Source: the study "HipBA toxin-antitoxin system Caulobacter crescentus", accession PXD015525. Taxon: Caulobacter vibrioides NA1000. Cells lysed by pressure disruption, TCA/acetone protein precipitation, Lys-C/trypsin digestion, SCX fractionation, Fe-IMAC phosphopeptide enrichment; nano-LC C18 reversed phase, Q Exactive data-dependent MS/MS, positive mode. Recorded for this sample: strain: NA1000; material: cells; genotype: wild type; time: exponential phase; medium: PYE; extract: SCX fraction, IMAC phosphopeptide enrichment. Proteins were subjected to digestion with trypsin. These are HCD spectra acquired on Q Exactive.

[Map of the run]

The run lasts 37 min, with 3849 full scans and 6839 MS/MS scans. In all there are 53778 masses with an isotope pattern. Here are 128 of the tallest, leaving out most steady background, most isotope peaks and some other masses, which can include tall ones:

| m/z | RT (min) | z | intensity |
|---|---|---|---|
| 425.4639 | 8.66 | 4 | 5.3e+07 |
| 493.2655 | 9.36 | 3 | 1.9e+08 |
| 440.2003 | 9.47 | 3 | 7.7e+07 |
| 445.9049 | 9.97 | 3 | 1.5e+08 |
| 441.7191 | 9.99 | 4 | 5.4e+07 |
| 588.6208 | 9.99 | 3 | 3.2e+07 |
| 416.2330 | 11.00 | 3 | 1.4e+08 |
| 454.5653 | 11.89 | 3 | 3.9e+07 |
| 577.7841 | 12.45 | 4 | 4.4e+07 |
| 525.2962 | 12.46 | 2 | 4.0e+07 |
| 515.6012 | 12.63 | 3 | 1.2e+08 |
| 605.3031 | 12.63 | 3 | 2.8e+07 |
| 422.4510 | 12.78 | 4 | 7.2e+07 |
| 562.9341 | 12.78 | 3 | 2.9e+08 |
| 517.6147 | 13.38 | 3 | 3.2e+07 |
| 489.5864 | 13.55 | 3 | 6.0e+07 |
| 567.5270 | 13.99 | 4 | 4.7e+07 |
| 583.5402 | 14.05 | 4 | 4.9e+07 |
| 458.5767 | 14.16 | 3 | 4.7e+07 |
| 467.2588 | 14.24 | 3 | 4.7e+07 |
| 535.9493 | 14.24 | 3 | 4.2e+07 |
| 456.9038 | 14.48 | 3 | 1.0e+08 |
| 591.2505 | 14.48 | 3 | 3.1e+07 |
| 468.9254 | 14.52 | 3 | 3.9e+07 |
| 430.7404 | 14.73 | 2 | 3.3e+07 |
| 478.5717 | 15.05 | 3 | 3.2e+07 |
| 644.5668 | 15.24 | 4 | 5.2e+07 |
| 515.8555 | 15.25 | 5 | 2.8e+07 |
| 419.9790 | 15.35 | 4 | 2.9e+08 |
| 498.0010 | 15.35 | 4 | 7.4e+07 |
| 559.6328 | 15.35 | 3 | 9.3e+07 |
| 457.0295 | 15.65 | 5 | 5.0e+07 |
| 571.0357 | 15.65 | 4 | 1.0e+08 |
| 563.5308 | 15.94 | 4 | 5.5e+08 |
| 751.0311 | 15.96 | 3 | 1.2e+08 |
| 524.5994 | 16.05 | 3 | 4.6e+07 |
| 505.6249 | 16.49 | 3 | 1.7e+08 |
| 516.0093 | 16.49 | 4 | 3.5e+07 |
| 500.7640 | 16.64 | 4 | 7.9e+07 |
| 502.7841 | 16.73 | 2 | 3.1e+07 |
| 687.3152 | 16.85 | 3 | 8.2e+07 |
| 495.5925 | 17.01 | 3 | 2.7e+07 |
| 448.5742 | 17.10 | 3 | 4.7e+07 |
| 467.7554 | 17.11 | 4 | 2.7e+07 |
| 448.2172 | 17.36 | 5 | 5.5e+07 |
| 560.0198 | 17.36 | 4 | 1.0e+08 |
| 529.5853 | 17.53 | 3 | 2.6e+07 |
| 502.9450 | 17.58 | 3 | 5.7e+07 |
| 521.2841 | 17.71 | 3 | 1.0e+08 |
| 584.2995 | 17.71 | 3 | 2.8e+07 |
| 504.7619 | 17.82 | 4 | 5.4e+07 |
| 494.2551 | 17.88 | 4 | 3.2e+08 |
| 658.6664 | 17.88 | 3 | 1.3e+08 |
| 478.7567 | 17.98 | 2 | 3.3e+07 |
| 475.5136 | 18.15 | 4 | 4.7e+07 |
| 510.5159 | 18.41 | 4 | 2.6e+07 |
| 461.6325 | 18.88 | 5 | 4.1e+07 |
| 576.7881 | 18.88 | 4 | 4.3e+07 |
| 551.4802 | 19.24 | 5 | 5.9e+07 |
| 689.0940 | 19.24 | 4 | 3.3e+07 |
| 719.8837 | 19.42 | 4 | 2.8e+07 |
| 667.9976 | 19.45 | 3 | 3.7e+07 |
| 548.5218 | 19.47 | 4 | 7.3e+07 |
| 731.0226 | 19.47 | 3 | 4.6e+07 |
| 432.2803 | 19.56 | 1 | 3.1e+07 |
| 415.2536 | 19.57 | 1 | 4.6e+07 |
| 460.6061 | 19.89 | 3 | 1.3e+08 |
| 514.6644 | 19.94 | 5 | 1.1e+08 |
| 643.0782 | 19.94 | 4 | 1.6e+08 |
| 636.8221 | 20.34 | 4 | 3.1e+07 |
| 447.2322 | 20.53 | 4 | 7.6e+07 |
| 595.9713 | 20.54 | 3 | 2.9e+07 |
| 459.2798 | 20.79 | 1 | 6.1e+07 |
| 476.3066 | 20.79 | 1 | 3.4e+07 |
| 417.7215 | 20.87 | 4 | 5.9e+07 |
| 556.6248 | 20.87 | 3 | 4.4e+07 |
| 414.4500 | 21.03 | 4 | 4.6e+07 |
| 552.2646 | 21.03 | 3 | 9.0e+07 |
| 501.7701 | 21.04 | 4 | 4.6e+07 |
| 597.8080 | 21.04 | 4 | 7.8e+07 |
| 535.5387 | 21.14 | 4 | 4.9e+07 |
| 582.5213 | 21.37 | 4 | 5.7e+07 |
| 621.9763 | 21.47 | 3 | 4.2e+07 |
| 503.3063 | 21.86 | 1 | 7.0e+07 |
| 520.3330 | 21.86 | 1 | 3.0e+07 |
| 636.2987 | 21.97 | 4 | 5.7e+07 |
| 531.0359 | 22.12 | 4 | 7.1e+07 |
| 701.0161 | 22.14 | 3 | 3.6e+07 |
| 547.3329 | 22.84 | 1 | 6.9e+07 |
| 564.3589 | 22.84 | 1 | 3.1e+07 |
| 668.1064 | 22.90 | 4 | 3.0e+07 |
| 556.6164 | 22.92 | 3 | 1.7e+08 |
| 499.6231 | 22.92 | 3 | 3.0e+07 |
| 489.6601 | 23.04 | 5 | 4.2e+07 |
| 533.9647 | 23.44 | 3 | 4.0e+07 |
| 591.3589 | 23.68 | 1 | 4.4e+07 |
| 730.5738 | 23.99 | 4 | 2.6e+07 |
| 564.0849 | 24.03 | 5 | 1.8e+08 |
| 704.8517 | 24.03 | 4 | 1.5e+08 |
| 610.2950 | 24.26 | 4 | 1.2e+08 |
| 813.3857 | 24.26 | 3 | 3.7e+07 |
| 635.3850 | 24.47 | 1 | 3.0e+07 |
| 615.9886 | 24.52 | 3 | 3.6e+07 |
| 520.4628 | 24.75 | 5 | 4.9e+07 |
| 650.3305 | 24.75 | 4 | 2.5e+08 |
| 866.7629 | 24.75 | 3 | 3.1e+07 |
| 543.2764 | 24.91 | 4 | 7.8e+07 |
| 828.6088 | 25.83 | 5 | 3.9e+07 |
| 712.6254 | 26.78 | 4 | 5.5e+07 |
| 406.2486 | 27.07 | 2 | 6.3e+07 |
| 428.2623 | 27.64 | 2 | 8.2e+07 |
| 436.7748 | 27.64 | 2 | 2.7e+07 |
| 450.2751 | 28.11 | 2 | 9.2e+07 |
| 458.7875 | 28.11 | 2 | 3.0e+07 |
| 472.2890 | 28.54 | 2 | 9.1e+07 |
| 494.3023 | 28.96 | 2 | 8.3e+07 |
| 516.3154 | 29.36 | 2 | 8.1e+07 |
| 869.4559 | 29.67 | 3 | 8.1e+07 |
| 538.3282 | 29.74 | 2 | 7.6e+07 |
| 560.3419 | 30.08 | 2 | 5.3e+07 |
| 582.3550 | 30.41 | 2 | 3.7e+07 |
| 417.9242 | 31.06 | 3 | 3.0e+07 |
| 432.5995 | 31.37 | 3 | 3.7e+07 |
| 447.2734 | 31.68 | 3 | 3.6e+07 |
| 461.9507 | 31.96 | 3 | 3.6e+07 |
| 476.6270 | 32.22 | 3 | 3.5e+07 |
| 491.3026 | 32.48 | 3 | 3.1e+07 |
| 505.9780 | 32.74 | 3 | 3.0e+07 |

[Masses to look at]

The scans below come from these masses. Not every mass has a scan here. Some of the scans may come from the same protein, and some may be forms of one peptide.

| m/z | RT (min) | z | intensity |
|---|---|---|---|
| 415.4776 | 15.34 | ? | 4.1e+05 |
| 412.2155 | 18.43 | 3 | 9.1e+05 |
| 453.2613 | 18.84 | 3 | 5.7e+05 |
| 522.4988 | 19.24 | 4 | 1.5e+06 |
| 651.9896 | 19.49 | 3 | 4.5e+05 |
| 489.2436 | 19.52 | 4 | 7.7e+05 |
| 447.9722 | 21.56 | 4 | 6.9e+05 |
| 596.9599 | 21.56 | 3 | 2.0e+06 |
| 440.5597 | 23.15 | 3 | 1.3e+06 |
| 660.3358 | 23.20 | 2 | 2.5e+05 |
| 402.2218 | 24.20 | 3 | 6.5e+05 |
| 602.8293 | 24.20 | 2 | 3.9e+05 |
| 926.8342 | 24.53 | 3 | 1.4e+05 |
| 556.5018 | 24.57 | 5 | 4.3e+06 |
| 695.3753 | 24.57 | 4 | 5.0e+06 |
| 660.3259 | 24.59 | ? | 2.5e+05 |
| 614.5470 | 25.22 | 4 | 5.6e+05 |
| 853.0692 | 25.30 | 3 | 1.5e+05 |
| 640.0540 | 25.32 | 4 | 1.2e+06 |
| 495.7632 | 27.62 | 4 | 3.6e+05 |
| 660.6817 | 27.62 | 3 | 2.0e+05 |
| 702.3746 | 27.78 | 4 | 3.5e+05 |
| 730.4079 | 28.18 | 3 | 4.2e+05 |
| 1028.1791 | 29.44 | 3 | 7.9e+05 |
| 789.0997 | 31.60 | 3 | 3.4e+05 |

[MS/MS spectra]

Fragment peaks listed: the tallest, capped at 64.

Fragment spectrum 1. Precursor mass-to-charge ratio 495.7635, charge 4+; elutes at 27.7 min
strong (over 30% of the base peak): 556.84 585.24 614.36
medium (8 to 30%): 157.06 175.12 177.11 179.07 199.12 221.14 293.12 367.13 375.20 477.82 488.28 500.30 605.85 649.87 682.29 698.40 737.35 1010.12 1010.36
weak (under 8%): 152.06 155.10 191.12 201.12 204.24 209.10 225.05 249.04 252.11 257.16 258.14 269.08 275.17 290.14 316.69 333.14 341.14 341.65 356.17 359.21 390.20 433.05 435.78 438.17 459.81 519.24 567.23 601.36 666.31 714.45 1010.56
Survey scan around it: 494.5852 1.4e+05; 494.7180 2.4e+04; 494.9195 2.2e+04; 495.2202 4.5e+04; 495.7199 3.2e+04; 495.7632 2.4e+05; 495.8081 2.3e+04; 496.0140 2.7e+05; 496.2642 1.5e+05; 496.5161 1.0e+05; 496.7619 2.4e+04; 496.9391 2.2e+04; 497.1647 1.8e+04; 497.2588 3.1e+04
Rank 1: FAHNDPADLERLLLAER
Certainty: high, 99%
Source protein: Putative 8-amino-7-oxononanoate synthase (bioF, B8GVE2)
Assigned peaks:
ion	m/z
y1	175.12
a2	191.12
int(AH)	209.10
int(HN)	252.11
b5++	293.12
b6-NH3++	333.14
b6++	341.65
b3	356.17
int(HND)	367.13
y3	375.20
y7++	435.78
int(AHND)	438.17
y4	488.28
y8++	500.30
y9++	556.84
b5-H2O	567.23
b5	585.24
y10-NH3++	605.85
y10++	614.36
y11++	649.87
b6	682.29
y12++	698.40
y6	714.45
Probably co-isolated: LFHSLFAFEDQK [z=3] - y2 275.17, y3 390.20, y4 519.24, y5 666.31, y6 737.35

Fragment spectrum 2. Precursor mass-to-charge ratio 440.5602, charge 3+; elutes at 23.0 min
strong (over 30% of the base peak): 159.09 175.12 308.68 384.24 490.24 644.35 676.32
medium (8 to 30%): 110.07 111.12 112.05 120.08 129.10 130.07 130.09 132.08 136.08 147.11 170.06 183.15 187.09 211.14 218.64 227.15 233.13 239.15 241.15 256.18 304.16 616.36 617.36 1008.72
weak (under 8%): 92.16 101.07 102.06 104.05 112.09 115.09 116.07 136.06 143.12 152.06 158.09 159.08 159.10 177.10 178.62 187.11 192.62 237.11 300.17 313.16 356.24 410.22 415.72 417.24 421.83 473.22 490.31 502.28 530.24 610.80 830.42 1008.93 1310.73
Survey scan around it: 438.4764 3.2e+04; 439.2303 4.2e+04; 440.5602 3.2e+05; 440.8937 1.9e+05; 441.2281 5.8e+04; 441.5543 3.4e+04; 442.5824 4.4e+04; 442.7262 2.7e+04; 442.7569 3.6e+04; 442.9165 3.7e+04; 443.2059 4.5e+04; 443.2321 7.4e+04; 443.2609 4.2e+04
Rank 1: VRQPYWWER
Certainty: high, 99%
Source protein: TolB protein (CCNA_00115, A0A0H3C2S9)
Assigned peaks:
ion	m/z
immonium Q	101.07
immonium E	102.06
immonium R-NH3	112.09
b2-NH3++	120.08
immonium Y	136.08
y1-NH3	158.09
immonium W	159.09
y1	175.12
b3++	192.62
y3-NH3++	237.11
b2-NH3	239.15
b4++	241.15
b2	256.18
y2	304.16
a3	356.24
b3	384.24
b6++	415.72
y3-NH3	473.22
y3	490.24
y8++	610.80
b5	644.35
y4	676.32
b6	830.42

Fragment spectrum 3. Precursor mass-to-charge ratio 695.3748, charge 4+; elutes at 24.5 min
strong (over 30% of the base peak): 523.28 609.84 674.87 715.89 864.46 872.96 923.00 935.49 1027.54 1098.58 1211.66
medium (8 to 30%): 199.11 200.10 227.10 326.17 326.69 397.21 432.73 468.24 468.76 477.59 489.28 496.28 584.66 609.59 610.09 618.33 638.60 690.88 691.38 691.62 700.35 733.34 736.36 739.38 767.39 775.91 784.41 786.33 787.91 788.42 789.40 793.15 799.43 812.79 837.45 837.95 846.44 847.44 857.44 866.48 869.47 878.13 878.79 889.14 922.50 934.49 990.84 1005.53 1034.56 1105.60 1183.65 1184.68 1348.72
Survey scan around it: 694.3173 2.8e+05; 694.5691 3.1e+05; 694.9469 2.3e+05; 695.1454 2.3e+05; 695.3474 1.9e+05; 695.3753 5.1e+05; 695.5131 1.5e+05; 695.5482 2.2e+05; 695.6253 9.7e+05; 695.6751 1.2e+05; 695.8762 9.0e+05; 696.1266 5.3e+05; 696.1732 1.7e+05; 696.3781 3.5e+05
Rank 1: IDDTRVVIDAIHPEVAVAPDRFTTK
Certainty: high, 99%
Source protein: TolB protein (CCNA_00115, A0A0H3C2S9)
Assigned peaks:
ion	m/z
int(PE-CO)	199.11
int(PE)	227.10
int(PEV)	326.17
y5++	326.69
int(PEVA)	397.21
y7++	432.73
y13+++	477.59
y4	496.28
y14+++	523.28
y16+++	584.66
y22++++	609.59
y22++++ isotope	609.84
y22++++ 2nd isotope	610.09
b12++	674.87
precursor-H2O++++	690.88
y13++	715.89
y14++	784.41
b14++	787.91
b14++ isotope	788.42
b7	799.43
b15++	837.45
b15++ isotope	837.95
y7-H2O	846.44
y7-NH3	847.44
y7	864.46
b16++	872.96
b24+++	878.13
y24+++	889.14
b17++	922.50
b17++ isotope	923.00
y8	935.49
b9	1027.54
y9	1034.56
b10	1098.58
y10	1105.60
b11	1211.66
b12	1348.72

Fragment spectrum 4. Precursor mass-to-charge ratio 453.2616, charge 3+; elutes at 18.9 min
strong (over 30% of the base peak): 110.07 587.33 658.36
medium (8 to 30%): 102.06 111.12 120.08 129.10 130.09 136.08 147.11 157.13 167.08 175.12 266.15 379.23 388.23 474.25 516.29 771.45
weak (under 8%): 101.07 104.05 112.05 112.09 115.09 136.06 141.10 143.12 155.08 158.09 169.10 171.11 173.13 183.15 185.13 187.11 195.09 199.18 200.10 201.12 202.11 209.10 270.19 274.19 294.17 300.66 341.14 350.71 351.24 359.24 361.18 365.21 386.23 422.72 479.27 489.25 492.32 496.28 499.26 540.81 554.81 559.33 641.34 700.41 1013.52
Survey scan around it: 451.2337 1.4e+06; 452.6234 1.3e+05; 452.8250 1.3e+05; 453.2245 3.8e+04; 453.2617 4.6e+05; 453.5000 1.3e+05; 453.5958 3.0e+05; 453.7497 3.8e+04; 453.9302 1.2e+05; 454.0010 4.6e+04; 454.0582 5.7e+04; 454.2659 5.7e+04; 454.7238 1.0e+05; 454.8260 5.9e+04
Rank 1: HAPPALLAAQNVR
Certainty: high, 99%
Source protein: TolB protein (CCNA_00115, A0A0H3C2S9)
Assigned peaks:
ion	m/z
immonium Q	101.07
immonium H	110.07
immonium R-NH3	112.09
int(AP-CO)	141.10
int(AL-CO)	157.13
y1-NH3	158.09
int(AP)	169.10
y1	175.12
int(AL)	185.13
int(AQ)	200.10
b4++	202.11
b2	209.10
int(APP)	266.15
y2	274.19
b6++	294.17
b7++	350.71
int(PPAL)	379.23
b8++	386.23
y3	388.23
b5	474.25
int(PPALL)	492.32
y4-NH3	499.26
y4	516.29
a6	559.33
b6	587.33
y6-NH3	641.34
y6	658.36
b7	700.41
b8	771.45

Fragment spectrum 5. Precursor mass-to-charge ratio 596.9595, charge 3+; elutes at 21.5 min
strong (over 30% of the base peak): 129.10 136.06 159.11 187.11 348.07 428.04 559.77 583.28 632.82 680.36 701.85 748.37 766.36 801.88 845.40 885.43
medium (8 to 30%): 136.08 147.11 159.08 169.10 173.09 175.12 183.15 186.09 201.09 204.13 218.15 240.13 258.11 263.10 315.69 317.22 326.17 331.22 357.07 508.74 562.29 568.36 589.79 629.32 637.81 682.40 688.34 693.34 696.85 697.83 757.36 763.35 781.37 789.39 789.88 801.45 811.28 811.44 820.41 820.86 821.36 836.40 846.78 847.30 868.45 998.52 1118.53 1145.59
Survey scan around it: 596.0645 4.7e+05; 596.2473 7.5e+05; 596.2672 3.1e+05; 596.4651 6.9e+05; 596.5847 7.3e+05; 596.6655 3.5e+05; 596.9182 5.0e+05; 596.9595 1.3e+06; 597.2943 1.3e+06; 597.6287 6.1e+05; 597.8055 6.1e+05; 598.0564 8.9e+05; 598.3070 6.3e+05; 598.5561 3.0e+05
Rank 1: VSAEGAEFIHWSRDGK
Certainty: high, 99%
Source protein: TolB protein (CCNA_00115, A0A0H3C2S9)
Assigned peaks:
ion	m/z
y1-H2O	129.10
y1	147.11
a2	159.11
b2-H2O	169.10
b2	187.11
y2	204.13
b3-H2O	240.13
int(AEG)	258.11
y5	562.29
y10++	637.81
y12++	701.85
y6	748.37
y13-H2O++	757.36
y13++	766.36
y14++	801.88
y15-H2O++	836.40
y15++	845.40
y7	885.43
y8	998.52
y9	1145.59

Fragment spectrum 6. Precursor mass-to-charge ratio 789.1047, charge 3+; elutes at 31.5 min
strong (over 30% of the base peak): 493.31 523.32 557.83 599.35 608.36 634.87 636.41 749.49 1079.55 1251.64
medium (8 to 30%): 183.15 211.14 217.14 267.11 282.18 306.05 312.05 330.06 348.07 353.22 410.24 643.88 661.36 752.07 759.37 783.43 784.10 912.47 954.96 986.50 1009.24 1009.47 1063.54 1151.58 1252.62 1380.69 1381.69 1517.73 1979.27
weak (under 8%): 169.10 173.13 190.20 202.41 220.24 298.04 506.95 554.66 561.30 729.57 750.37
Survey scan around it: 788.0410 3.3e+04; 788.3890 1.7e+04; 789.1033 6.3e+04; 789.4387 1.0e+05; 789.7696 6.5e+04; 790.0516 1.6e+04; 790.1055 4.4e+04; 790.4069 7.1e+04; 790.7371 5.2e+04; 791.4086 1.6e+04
Rank 1: unknown

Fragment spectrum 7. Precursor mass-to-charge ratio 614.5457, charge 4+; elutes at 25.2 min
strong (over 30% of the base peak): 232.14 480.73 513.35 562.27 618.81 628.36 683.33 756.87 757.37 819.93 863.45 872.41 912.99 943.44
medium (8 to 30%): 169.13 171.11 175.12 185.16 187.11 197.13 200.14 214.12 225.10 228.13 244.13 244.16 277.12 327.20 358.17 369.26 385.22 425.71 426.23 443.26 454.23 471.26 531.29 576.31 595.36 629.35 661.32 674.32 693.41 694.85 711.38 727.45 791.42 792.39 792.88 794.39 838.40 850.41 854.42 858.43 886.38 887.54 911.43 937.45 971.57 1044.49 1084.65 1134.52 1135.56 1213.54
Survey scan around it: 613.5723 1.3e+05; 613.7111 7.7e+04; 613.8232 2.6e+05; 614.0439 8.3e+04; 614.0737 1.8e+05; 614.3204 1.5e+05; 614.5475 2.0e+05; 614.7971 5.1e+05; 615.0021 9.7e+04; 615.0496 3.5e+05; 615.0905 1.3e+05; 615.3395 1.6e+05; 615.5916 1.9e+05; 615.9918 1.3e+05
Rank 1: RLVSGDEDAFELYPSWSRDGR
Certainty: high, 99%
Source protein: TolB protein (CCNA_00115, A0A0H3C2S9)
Assigned peaks:
ion	m/z
y1	175.12
y2	232.14
int(VSG)	244.13
b3	369.26
y8++	480.73
y9++	562.27
y10++	618.81
y11-H2O++	674.32
y11++	683.33
y12++	756.87
y12++ isotope	757.37
b8	872.41
b9	943.44

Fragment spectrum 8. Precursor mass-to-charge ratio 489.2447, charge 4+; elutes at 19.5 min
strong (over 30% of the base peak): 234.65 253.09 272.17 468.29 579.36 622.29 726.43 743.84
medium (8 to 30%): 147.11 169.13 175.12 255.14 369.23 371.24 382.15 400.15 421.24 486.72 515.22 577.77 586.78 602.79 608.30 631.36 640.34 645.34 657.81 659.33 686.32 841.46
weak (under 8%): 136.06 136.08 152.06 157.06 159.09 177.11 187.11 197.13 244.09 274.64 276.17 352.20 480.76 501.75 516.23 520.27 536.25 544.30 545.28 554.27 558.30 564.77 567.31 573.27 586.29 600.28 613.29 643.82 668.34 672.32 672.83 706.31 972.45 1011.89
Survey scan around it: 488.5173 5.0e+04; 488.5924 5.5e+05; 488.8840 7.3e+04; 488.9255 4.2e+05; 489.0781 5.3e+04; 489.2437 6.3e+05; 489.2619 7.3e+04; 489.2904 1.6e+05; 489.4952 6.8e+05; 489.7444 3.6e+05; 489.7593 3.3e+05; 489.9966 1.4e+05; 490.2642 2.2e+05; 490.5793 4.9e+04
Rank 1: RQDDWRDVTAAGDPVPR
Certainty: high, 99%
Source protein: Porin (CCNA_02982, A0A0H3CBY4)
Assigned peaks:
ion	m/z
immonium W	159.09
int(PV-CO)	169.13
y1	175.12
int(PV)	197.13
y4++	234.65
int(QD)	244.09
y2-NH3	255.14
y2	272.17
y3	371.24
y4	468.29
b7++	486.72
b4	515.22
b8++	536.25
b9-H2O++	577.77
b9++	586.78
b10-H2O++	613.29
b10++	622.29
y6	640.34
b11++	657.81
b12++	686.32
b13++	743.84
Probably co-isolated: HDFPLPPR [z=2] - b2 253.09, y3 369.23, y5 579.36, y6 726.43, y7 841.46

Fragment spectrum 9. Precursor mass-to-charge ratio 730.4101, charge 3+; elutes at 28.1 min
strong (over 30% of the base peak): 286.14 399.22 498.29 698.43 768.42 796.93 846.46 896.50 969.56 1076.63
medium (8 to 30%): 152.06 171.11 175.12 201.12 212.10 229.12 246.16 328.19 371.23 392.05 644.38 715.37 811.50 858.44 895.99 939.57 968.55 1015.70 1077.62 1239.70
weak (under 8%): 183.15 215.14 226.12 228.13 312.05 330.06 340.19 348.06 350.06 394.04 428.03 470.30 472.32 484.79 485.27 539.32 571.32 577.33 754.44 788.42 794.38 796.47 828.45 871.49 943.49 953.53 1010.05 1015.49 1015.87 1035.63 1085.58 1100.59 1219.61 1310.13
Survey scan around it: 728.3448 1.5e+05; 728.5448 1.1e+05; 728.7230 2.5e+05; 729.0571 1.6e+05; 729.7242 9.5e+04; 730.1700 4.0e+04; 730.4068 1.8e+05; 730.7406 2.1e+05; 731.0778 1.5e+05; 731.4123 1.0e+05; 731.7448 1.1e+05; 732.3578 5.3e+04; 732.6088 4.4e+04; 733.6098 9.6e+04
Rank 1: AVDLVVGPQAYHQLPELIAR
Certainty: high, 99%
Source protein: tRNA-2-methylthio-N(6)-dimethylallyladenosine synthase (miaB, A0A0H3C5U7)
Assigned peaks:
ion	m/z
b2	171.11
y1	175.12
int(DL-CO)	201.12
int(PQ)	226.12
int(DL)	229.12
y2	246.16
b3	286.14
int(VDL)	328.19
int(LPE)	340.19
a4	371.23
b4	399.22
a5	470.30
y4	472.32
b5	498.29
y6	698.43
y13++	768.42
y14-NH3++	788.42
y14++	796.93
y7	811.50
y15++	846.46
y16++	895.99
y8	939.57
y18++	1010.05
y9	1076.63
y10	1239.70

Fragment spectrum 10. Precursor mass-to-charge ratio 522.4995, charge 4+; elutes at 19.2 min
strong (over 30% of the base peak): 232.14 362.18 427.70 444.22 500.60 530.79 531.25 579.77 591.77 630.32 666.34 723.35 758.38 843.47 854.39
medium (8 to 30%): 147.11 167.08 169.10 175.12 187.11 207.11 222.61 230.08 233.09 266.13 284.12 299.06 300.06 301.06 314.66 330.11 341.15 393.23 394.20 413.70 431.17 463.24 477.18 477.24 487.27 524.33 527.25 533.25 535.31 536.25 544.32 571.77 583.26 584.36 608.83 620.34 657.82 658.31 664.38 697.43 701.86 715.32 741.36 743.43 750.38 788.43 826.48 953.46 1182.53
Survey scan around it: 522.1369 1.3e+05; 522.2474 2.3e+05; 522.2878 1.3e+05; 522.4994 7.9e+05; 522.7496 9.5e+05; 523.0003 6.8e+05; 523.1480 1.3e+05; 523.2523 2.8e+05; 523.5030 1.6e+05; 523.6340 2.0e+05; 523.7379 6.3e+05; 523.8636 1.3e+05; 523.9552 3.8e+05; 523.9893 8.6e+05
Rank 1: RVHASGDMVNDFQVSPDGR
Certainty: high, 99%
Source protein: TolB protein (CCNA_00115, A0A0H3C2S9)
Assigned peaks:
ion	m/z
int(VS-H2O)	169.10
y1	175.12
int(VS)	187.11
y4++	222.61
int(ND)	230.08
y2	232.14
y5++	266.13
b7++	362.18
b3	393.23
b8++	427.70
y4	444.22
b9++	477.24
y5	531.25
b11-NH3++	583.26
b11++	591.77
y6	630.32
b7	723.35
y7-NH3	741.36
y7	758.38
b8	854.39
b9	953.46
b11	1182.53

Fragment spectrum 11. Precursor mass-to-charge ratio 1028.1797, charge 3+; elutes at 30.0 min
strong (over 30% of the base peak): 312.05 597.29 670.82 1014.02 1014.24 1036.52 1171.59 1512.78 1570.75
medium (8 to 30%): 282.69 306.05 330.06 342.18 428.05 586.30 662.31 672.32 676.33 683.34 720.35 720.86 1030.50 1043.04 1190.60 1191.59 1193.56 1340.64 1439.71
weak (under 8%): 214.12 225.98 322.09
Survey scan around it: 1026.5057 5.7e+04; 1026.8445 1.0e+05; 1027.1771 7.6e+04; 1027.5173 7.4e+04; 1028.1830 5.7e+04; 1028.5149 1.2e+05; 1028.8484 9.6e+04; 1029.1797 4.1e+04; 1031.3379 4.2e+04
Rank 1: NVAFRQNYEAFVMPLMPGTQEVAVDQK
Certainty: low, 60%
Lower-ranked matches: none of these - low, 40%
Source protein: TolB protein (CCNA_00115, A0A0H3C2S9), if the peptide is right
Assigned peaks:
ion	m/z
b2	214.12
int(MPL)	342.18
y11++	586.30
b10++	597.29
b11-NH3++	662.31
b11++	670.82
b12++	720.35
b12++ isotope	720.86
y19-H2O++	1036.52
y11	1171.59
b10	1193.56
b11	1340.64
b12	1439.71
y14	1512.78
b13	1570.75

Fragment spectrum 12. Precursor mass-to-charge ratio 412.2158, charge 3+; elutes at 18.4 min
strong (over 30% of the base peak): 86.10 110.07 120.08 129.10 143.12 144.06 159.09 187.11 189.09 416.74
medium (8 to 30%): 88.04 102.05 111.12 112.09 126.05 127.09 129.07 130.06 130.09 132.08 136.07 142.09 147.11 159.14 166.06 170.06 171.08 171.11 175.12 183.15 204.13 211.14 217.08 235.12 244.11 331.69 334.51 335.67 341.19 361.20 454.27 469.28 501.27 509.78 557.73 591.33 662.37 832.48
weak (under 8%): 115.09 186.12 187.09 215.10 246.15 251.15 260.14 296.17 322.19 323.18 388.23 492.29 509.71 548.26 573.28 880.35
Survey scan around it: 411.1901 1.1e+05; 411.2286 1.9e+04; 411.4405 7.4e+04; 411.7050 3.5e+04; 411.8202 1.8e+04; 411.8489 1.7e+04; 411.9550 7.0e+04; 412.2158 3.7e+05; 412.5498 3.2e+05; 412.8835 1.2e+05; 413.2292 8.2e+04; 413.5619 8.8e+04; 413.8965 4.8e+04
Rank 1: DTWGIAHIHGK
Certainty: high, 99%
Source protein: Chitooligosaccharide deacetylase (CCNA_01180, A0A0H3C7H9)
Assigned peaks:
ion	m/z
immonium L/I	86.10
a1	88.04
immonium H	110.07
y1-H2O	129.10
y1-NH3	130.09
int(GI-CO)	143.12
y1	147.11
immonium W	159.09
int(GI)	171.11
y2-H2O	186.12
y2-NH3	187.11
a2	189.09
y2	204.13
b2	217.08
int(WG)	244.11
int(HI)	251.15
y5++	296.17
int(IAH)	322.19
y3-H2O	323.18
y6++	331.69
y3	341.19
y7++	388.23
y8++	416.74
y4	454.27
y9-NH3++	501.27
y9++	509.78
y5	591.33
y6	662.37
y8	832.48

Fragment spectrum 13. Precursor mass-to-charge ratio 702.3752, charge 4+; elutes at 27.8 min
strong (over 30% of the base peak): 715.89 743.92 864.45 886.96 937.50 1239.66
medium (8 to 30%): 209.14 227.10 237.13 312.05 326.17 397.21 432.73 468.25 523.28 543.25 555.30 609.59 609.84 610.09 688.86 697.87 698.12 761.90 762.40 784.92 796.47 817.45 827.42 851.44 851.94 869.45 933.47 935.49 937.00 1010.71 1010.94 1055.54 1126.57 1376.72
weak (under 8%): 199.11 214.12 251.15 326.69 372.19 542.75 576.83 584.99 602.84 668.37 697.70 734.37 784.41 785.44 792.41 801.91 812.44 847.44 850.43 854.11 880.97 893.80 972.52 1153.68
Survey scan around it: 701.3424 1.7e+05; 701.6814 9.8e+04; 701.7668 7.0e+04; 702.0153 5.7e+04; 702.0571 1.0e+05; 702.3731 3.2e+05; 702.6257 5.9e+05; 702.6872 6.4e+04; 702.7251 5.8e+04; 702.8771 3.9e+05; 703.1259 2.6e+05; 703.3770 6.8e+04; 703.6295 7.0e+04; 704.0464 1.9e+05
Rank 1: [Formyl]-IDDTRVVIDAIHPEVAVAPDRFTTK
Certainty: very low, 35%
Lower-ranked matches: IDDT[Formyl]RVVIDAIHPEVAVAPDRFTTK - very low, 5%; none of these - low, 60%
The fragments leave the site open.
Source protein: TolB protein (CCNA_00115, A0A0H3C2S9), if the peptide is right
Assigned peaks for the leading candidate:
ion	m/z
int(PE-CO)	199.11
int(PE)	227.10
int(IH)	251.15
int(PEV)	326.17
y5++	326.69
int(PEVA)	397.21
y7++	432.73
y8++	468.25
y14+++	523.28
y11++	602.84
y22++++	609.59
y22++++ isotope	609.84
y22++++ 2nd isotope	610.09
b12++	688.86
precursor-H2O++++	697.87
precursor-NH3++++	698.12
y13++	715.89
y14++	784.41
b14++	801.91
b7	827.42
b15++	851.44
b15++ isotope	851.94
y7	864.45
b16++	886.96
y8	935.49
b9	1055.54
b10	1126.57
b11	1239.66
b12	1376.72

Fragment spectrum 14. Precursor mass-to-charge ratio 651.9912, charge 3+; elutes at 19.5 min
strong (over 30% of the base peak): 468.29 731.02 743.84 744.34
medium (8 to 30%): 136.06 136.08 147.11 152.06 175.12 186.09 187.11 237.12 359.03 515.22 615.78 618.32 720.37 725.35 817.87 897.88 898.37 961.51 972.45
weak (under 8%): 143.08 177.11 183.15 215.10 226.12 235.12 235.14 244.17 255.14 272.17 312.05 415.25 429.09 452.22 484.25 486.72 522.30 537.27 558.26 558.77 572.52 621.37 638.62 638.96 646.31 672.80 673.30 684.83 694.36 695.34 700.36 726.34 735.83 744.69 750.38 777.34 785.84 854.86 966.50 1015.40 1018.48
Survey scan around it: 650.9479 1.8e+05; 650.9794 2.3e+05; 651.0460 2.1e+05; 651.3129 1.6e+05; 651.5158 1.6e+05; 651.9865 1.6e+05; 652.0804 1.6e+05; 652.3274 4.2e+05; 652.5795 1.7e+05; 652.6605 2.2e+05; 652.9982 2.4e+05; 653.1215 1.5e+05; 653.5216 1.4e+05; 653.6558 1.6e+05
Same neutral mass as scan 8, at another charge and at about the same time. Recurring here: that scan's b4, b7++, b13++, y1, y2 and y4.
Rank 1: RQDDWRDVTAAGDPVPR
Certainty: fairly high, 90%
Source protein: Porin (CCNA_02982, A0A0H3CBY4)
Assigned peaks:
ion	m/z
y1	175.12
y2-NH3	255.14
y2	272.17
y4	468.29
b7++	486.72
b4	515.22
y12-H2O++	618.32
precursor-NH3+++	646.31
y7-NH3	694.36
y13++	720.37
b13++	743.84
b13++ isotope	744.34

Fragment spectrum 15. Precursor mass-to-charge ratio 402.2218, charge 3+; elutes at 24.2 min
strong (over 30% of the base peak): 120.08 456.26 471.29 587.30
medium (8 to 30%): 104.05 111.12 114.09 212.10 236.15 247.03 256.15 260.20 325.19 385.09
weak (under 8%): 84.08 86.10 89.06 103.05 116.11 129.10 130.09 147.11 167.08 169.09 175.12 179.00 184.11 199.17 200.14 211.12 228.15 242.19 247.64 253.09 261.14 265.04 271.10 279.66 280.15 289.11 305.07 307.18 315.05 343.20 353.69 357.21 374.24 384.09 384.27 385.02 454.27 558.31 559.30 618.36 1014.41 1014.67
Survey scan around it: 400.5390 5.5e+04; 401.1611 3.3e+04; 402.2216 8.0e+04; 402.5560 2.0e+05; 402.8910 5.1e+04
Rank 1: ARLDMFPNLK
Certainty: high, 99%
Source protein: Type-5 uracil-DNA glycosylase (CCNA_01618, A0A0H3C7W0)
Assigned peaks:
ion	m/z
immonium K-NH3	84.08
immonium L/I	86.10
immonium M	104.05
immonium F	120.08
y1-H2O	129.10
y1-NH3	130.09
y1	147.11
int(PN-CO)	184.11
b2-NH3	211.12
int(PN)	212.10
b2	228.15
y4++	236.15
y2-H2O	242.19
y2	260.20
int(PNL)	325.19
y3-NH3	357.21
y3	374.24
y4-NH3	454.27
b4	456.26
y4	471.29
y9-H2O++	558.31
a5	559.30
b5	587.30
y5	618.36

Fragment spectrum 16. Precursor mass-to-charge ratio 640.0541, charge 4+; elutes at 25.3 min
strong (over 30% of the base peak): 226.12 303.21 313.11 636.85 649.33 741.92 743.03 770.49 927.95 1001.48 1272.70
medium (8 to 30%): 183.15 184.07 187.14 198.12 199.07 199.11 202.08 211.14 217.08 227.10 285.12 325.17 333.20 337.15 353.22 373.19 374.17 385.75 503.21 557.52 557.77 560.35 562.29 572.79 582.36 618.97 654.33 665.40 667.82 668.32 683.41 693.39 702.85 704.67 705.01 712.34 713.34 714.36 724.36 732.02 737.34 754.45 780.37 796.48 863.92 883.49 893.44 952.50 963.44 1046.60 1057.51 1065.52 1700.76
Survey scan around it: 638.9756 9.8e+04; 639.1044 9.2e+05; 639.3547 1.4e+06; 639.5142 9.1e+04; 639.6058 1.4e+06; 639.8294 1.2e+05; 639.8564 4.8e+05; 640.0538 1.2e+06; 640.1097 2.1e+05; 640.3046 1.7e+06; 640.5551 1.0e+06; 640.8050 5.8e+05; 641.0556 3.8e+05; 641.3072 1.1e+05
Rank 1: GGSEPQFGAANDRVFMLMSSGDKR
Certainty: fairly high, 90%
Source protein: TolB protein (CCNA_00115, A0A0H3C2S9)
Assigned peaks:
ion	m/z
b3-H2O	184.07
b3	202.08
y2	303.21
b4-H2O	313.11
y6++	325.17
int(PQF)	373.19
y5	562.29
y17+++	618.97
y6	649.33
y20+++	743.03
y7	780.37
y15++	863.92
y8	893.44
y17++	927.95
y18++	1001.48
y19++	1065.52
Probably co-isolated: KTPAALTAESTPLPEFEPLTGVRK [z=4] - y5 560.35, b6 582.36, b8 754.45, y7 770.49, b9 883.49, y9 1046.60, y11 1272.70

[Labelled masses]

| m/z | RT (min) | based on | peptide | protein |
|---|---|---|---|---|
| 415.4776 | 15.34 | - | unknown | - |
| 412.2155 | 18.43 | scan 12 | DTWGIAHIHGK | Chitooligosaccharide deacetylase (A0A0H3C7H9) |
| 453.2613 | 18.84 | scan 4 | HAPPALLAAQNVR | TolB protein (A0A0H3C2S9) |
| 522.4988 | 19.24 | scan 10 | RVHASGDMVNDFQVSPDGR | TolB protein (A0A0H3C2S9) |
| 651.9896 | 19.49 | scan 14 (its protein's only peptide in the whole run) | RQDDWRDVTAAGDPVPR | Porin (A0A0H3CBY4) (rests on one peptide) |
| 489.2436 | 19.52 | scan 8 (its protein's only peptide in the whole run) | RQDDWRDVTAAGDPVPR | Porin (A0A0H3CBY4) (rests on one peptide) |
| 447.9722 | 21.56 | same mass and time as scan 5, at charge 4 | VSAEGAEFIHWSRDGK | TolB protein (A0A0H3C2S9) |
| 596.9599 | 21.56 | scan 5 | VSAEGAEFIHWSRDGK | TolB protein (A0A0H3C2S9) |
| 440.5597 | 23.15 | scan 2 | VRQPYWWER | TolB protein (A0A0H3C2S9) |
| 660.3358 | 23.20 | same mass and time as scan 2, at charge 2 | VRQPYWWER | TolB protein (A0A0H3C2S9) |
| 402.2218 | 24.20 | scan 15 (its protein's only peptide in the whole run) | ARLDMFPNLK | Type-5 uracil-DNA glycosylase (A0A0H3C7W0) (rests on one peptide) |
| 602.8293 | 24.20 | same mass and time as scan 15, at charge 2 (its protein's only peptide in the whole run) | ARLDMFPNLK | Type-5 uracil-DNA glycosylase (A0A0H3C7W0) (rests on one peptide) |
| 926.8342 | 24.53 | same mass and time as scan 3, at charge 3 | IDDTRVVIDAIHPEVAVAPDRFTTK | TolB protein (A0A0H3C2S9) |
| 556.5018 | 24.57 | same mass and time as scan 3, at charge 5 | IDDTRVVIDAIHPEVAVAPDRFTTK | TolB protein (A0A0H3C2S9) |
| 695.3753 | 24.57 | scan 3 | IDDTRVVIDAIHPEVAVAPDRFTTK | TolB protein (A0A0H3C2S9) |
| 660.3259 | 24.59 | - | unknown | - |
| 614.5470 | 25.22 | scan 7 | RLVSGDEDAFELYPSWSRDGR | TolB protein (A0A0H3C2S9) |
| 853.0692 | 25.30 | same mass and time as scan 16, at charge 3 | GGSEPQFGAANDRVFMLMSSGDKR | TolB protein (A0A0H3C2S9) |
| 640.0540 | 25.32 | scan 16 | GGSEPQFGAANDRVFMLMSSGDKR | TolB protein (A0A0H3C2S9) |
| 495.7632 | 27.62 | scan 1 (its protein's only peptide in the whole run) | FAHNDPADLERLLLAER | bioF (rests on one peptide) |
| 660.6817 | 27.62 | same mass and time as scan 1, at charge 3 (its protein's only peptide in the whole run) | FAHNDPADLERLLLAER | bioF (rests on one peptide) |
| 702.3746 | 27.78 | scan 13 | [Formyl]-IDDTRVVIDAIHPEVAVAPDRFTTK (only a guess) | TolB protein (A0A0H3C2S9), if the peptide is right |
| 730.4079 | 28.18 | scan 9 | AVDLVVGPQAYHQLPELIAR | miaB |
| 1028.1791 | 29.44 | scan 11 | NVAFRQNYEAFVMPLMPGTQEVAVDQK (uncertain) | TolB protein (A0A0H3C2S9), if the peptide is right |
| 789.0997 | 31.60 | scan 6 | unknown | - |

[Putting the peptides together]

- Scans 2, 3, 4, 5, 7, 10 and 16: 7 peptides of TolB protein (CCNA_00115, A0A0H3C2S9). These scans cover residues 356-380, 414-434, 518-541, 554-572, 608-623, 942-954 and 1082-1090 of its 1109 residues. Scans 11 and 13 may belong here too.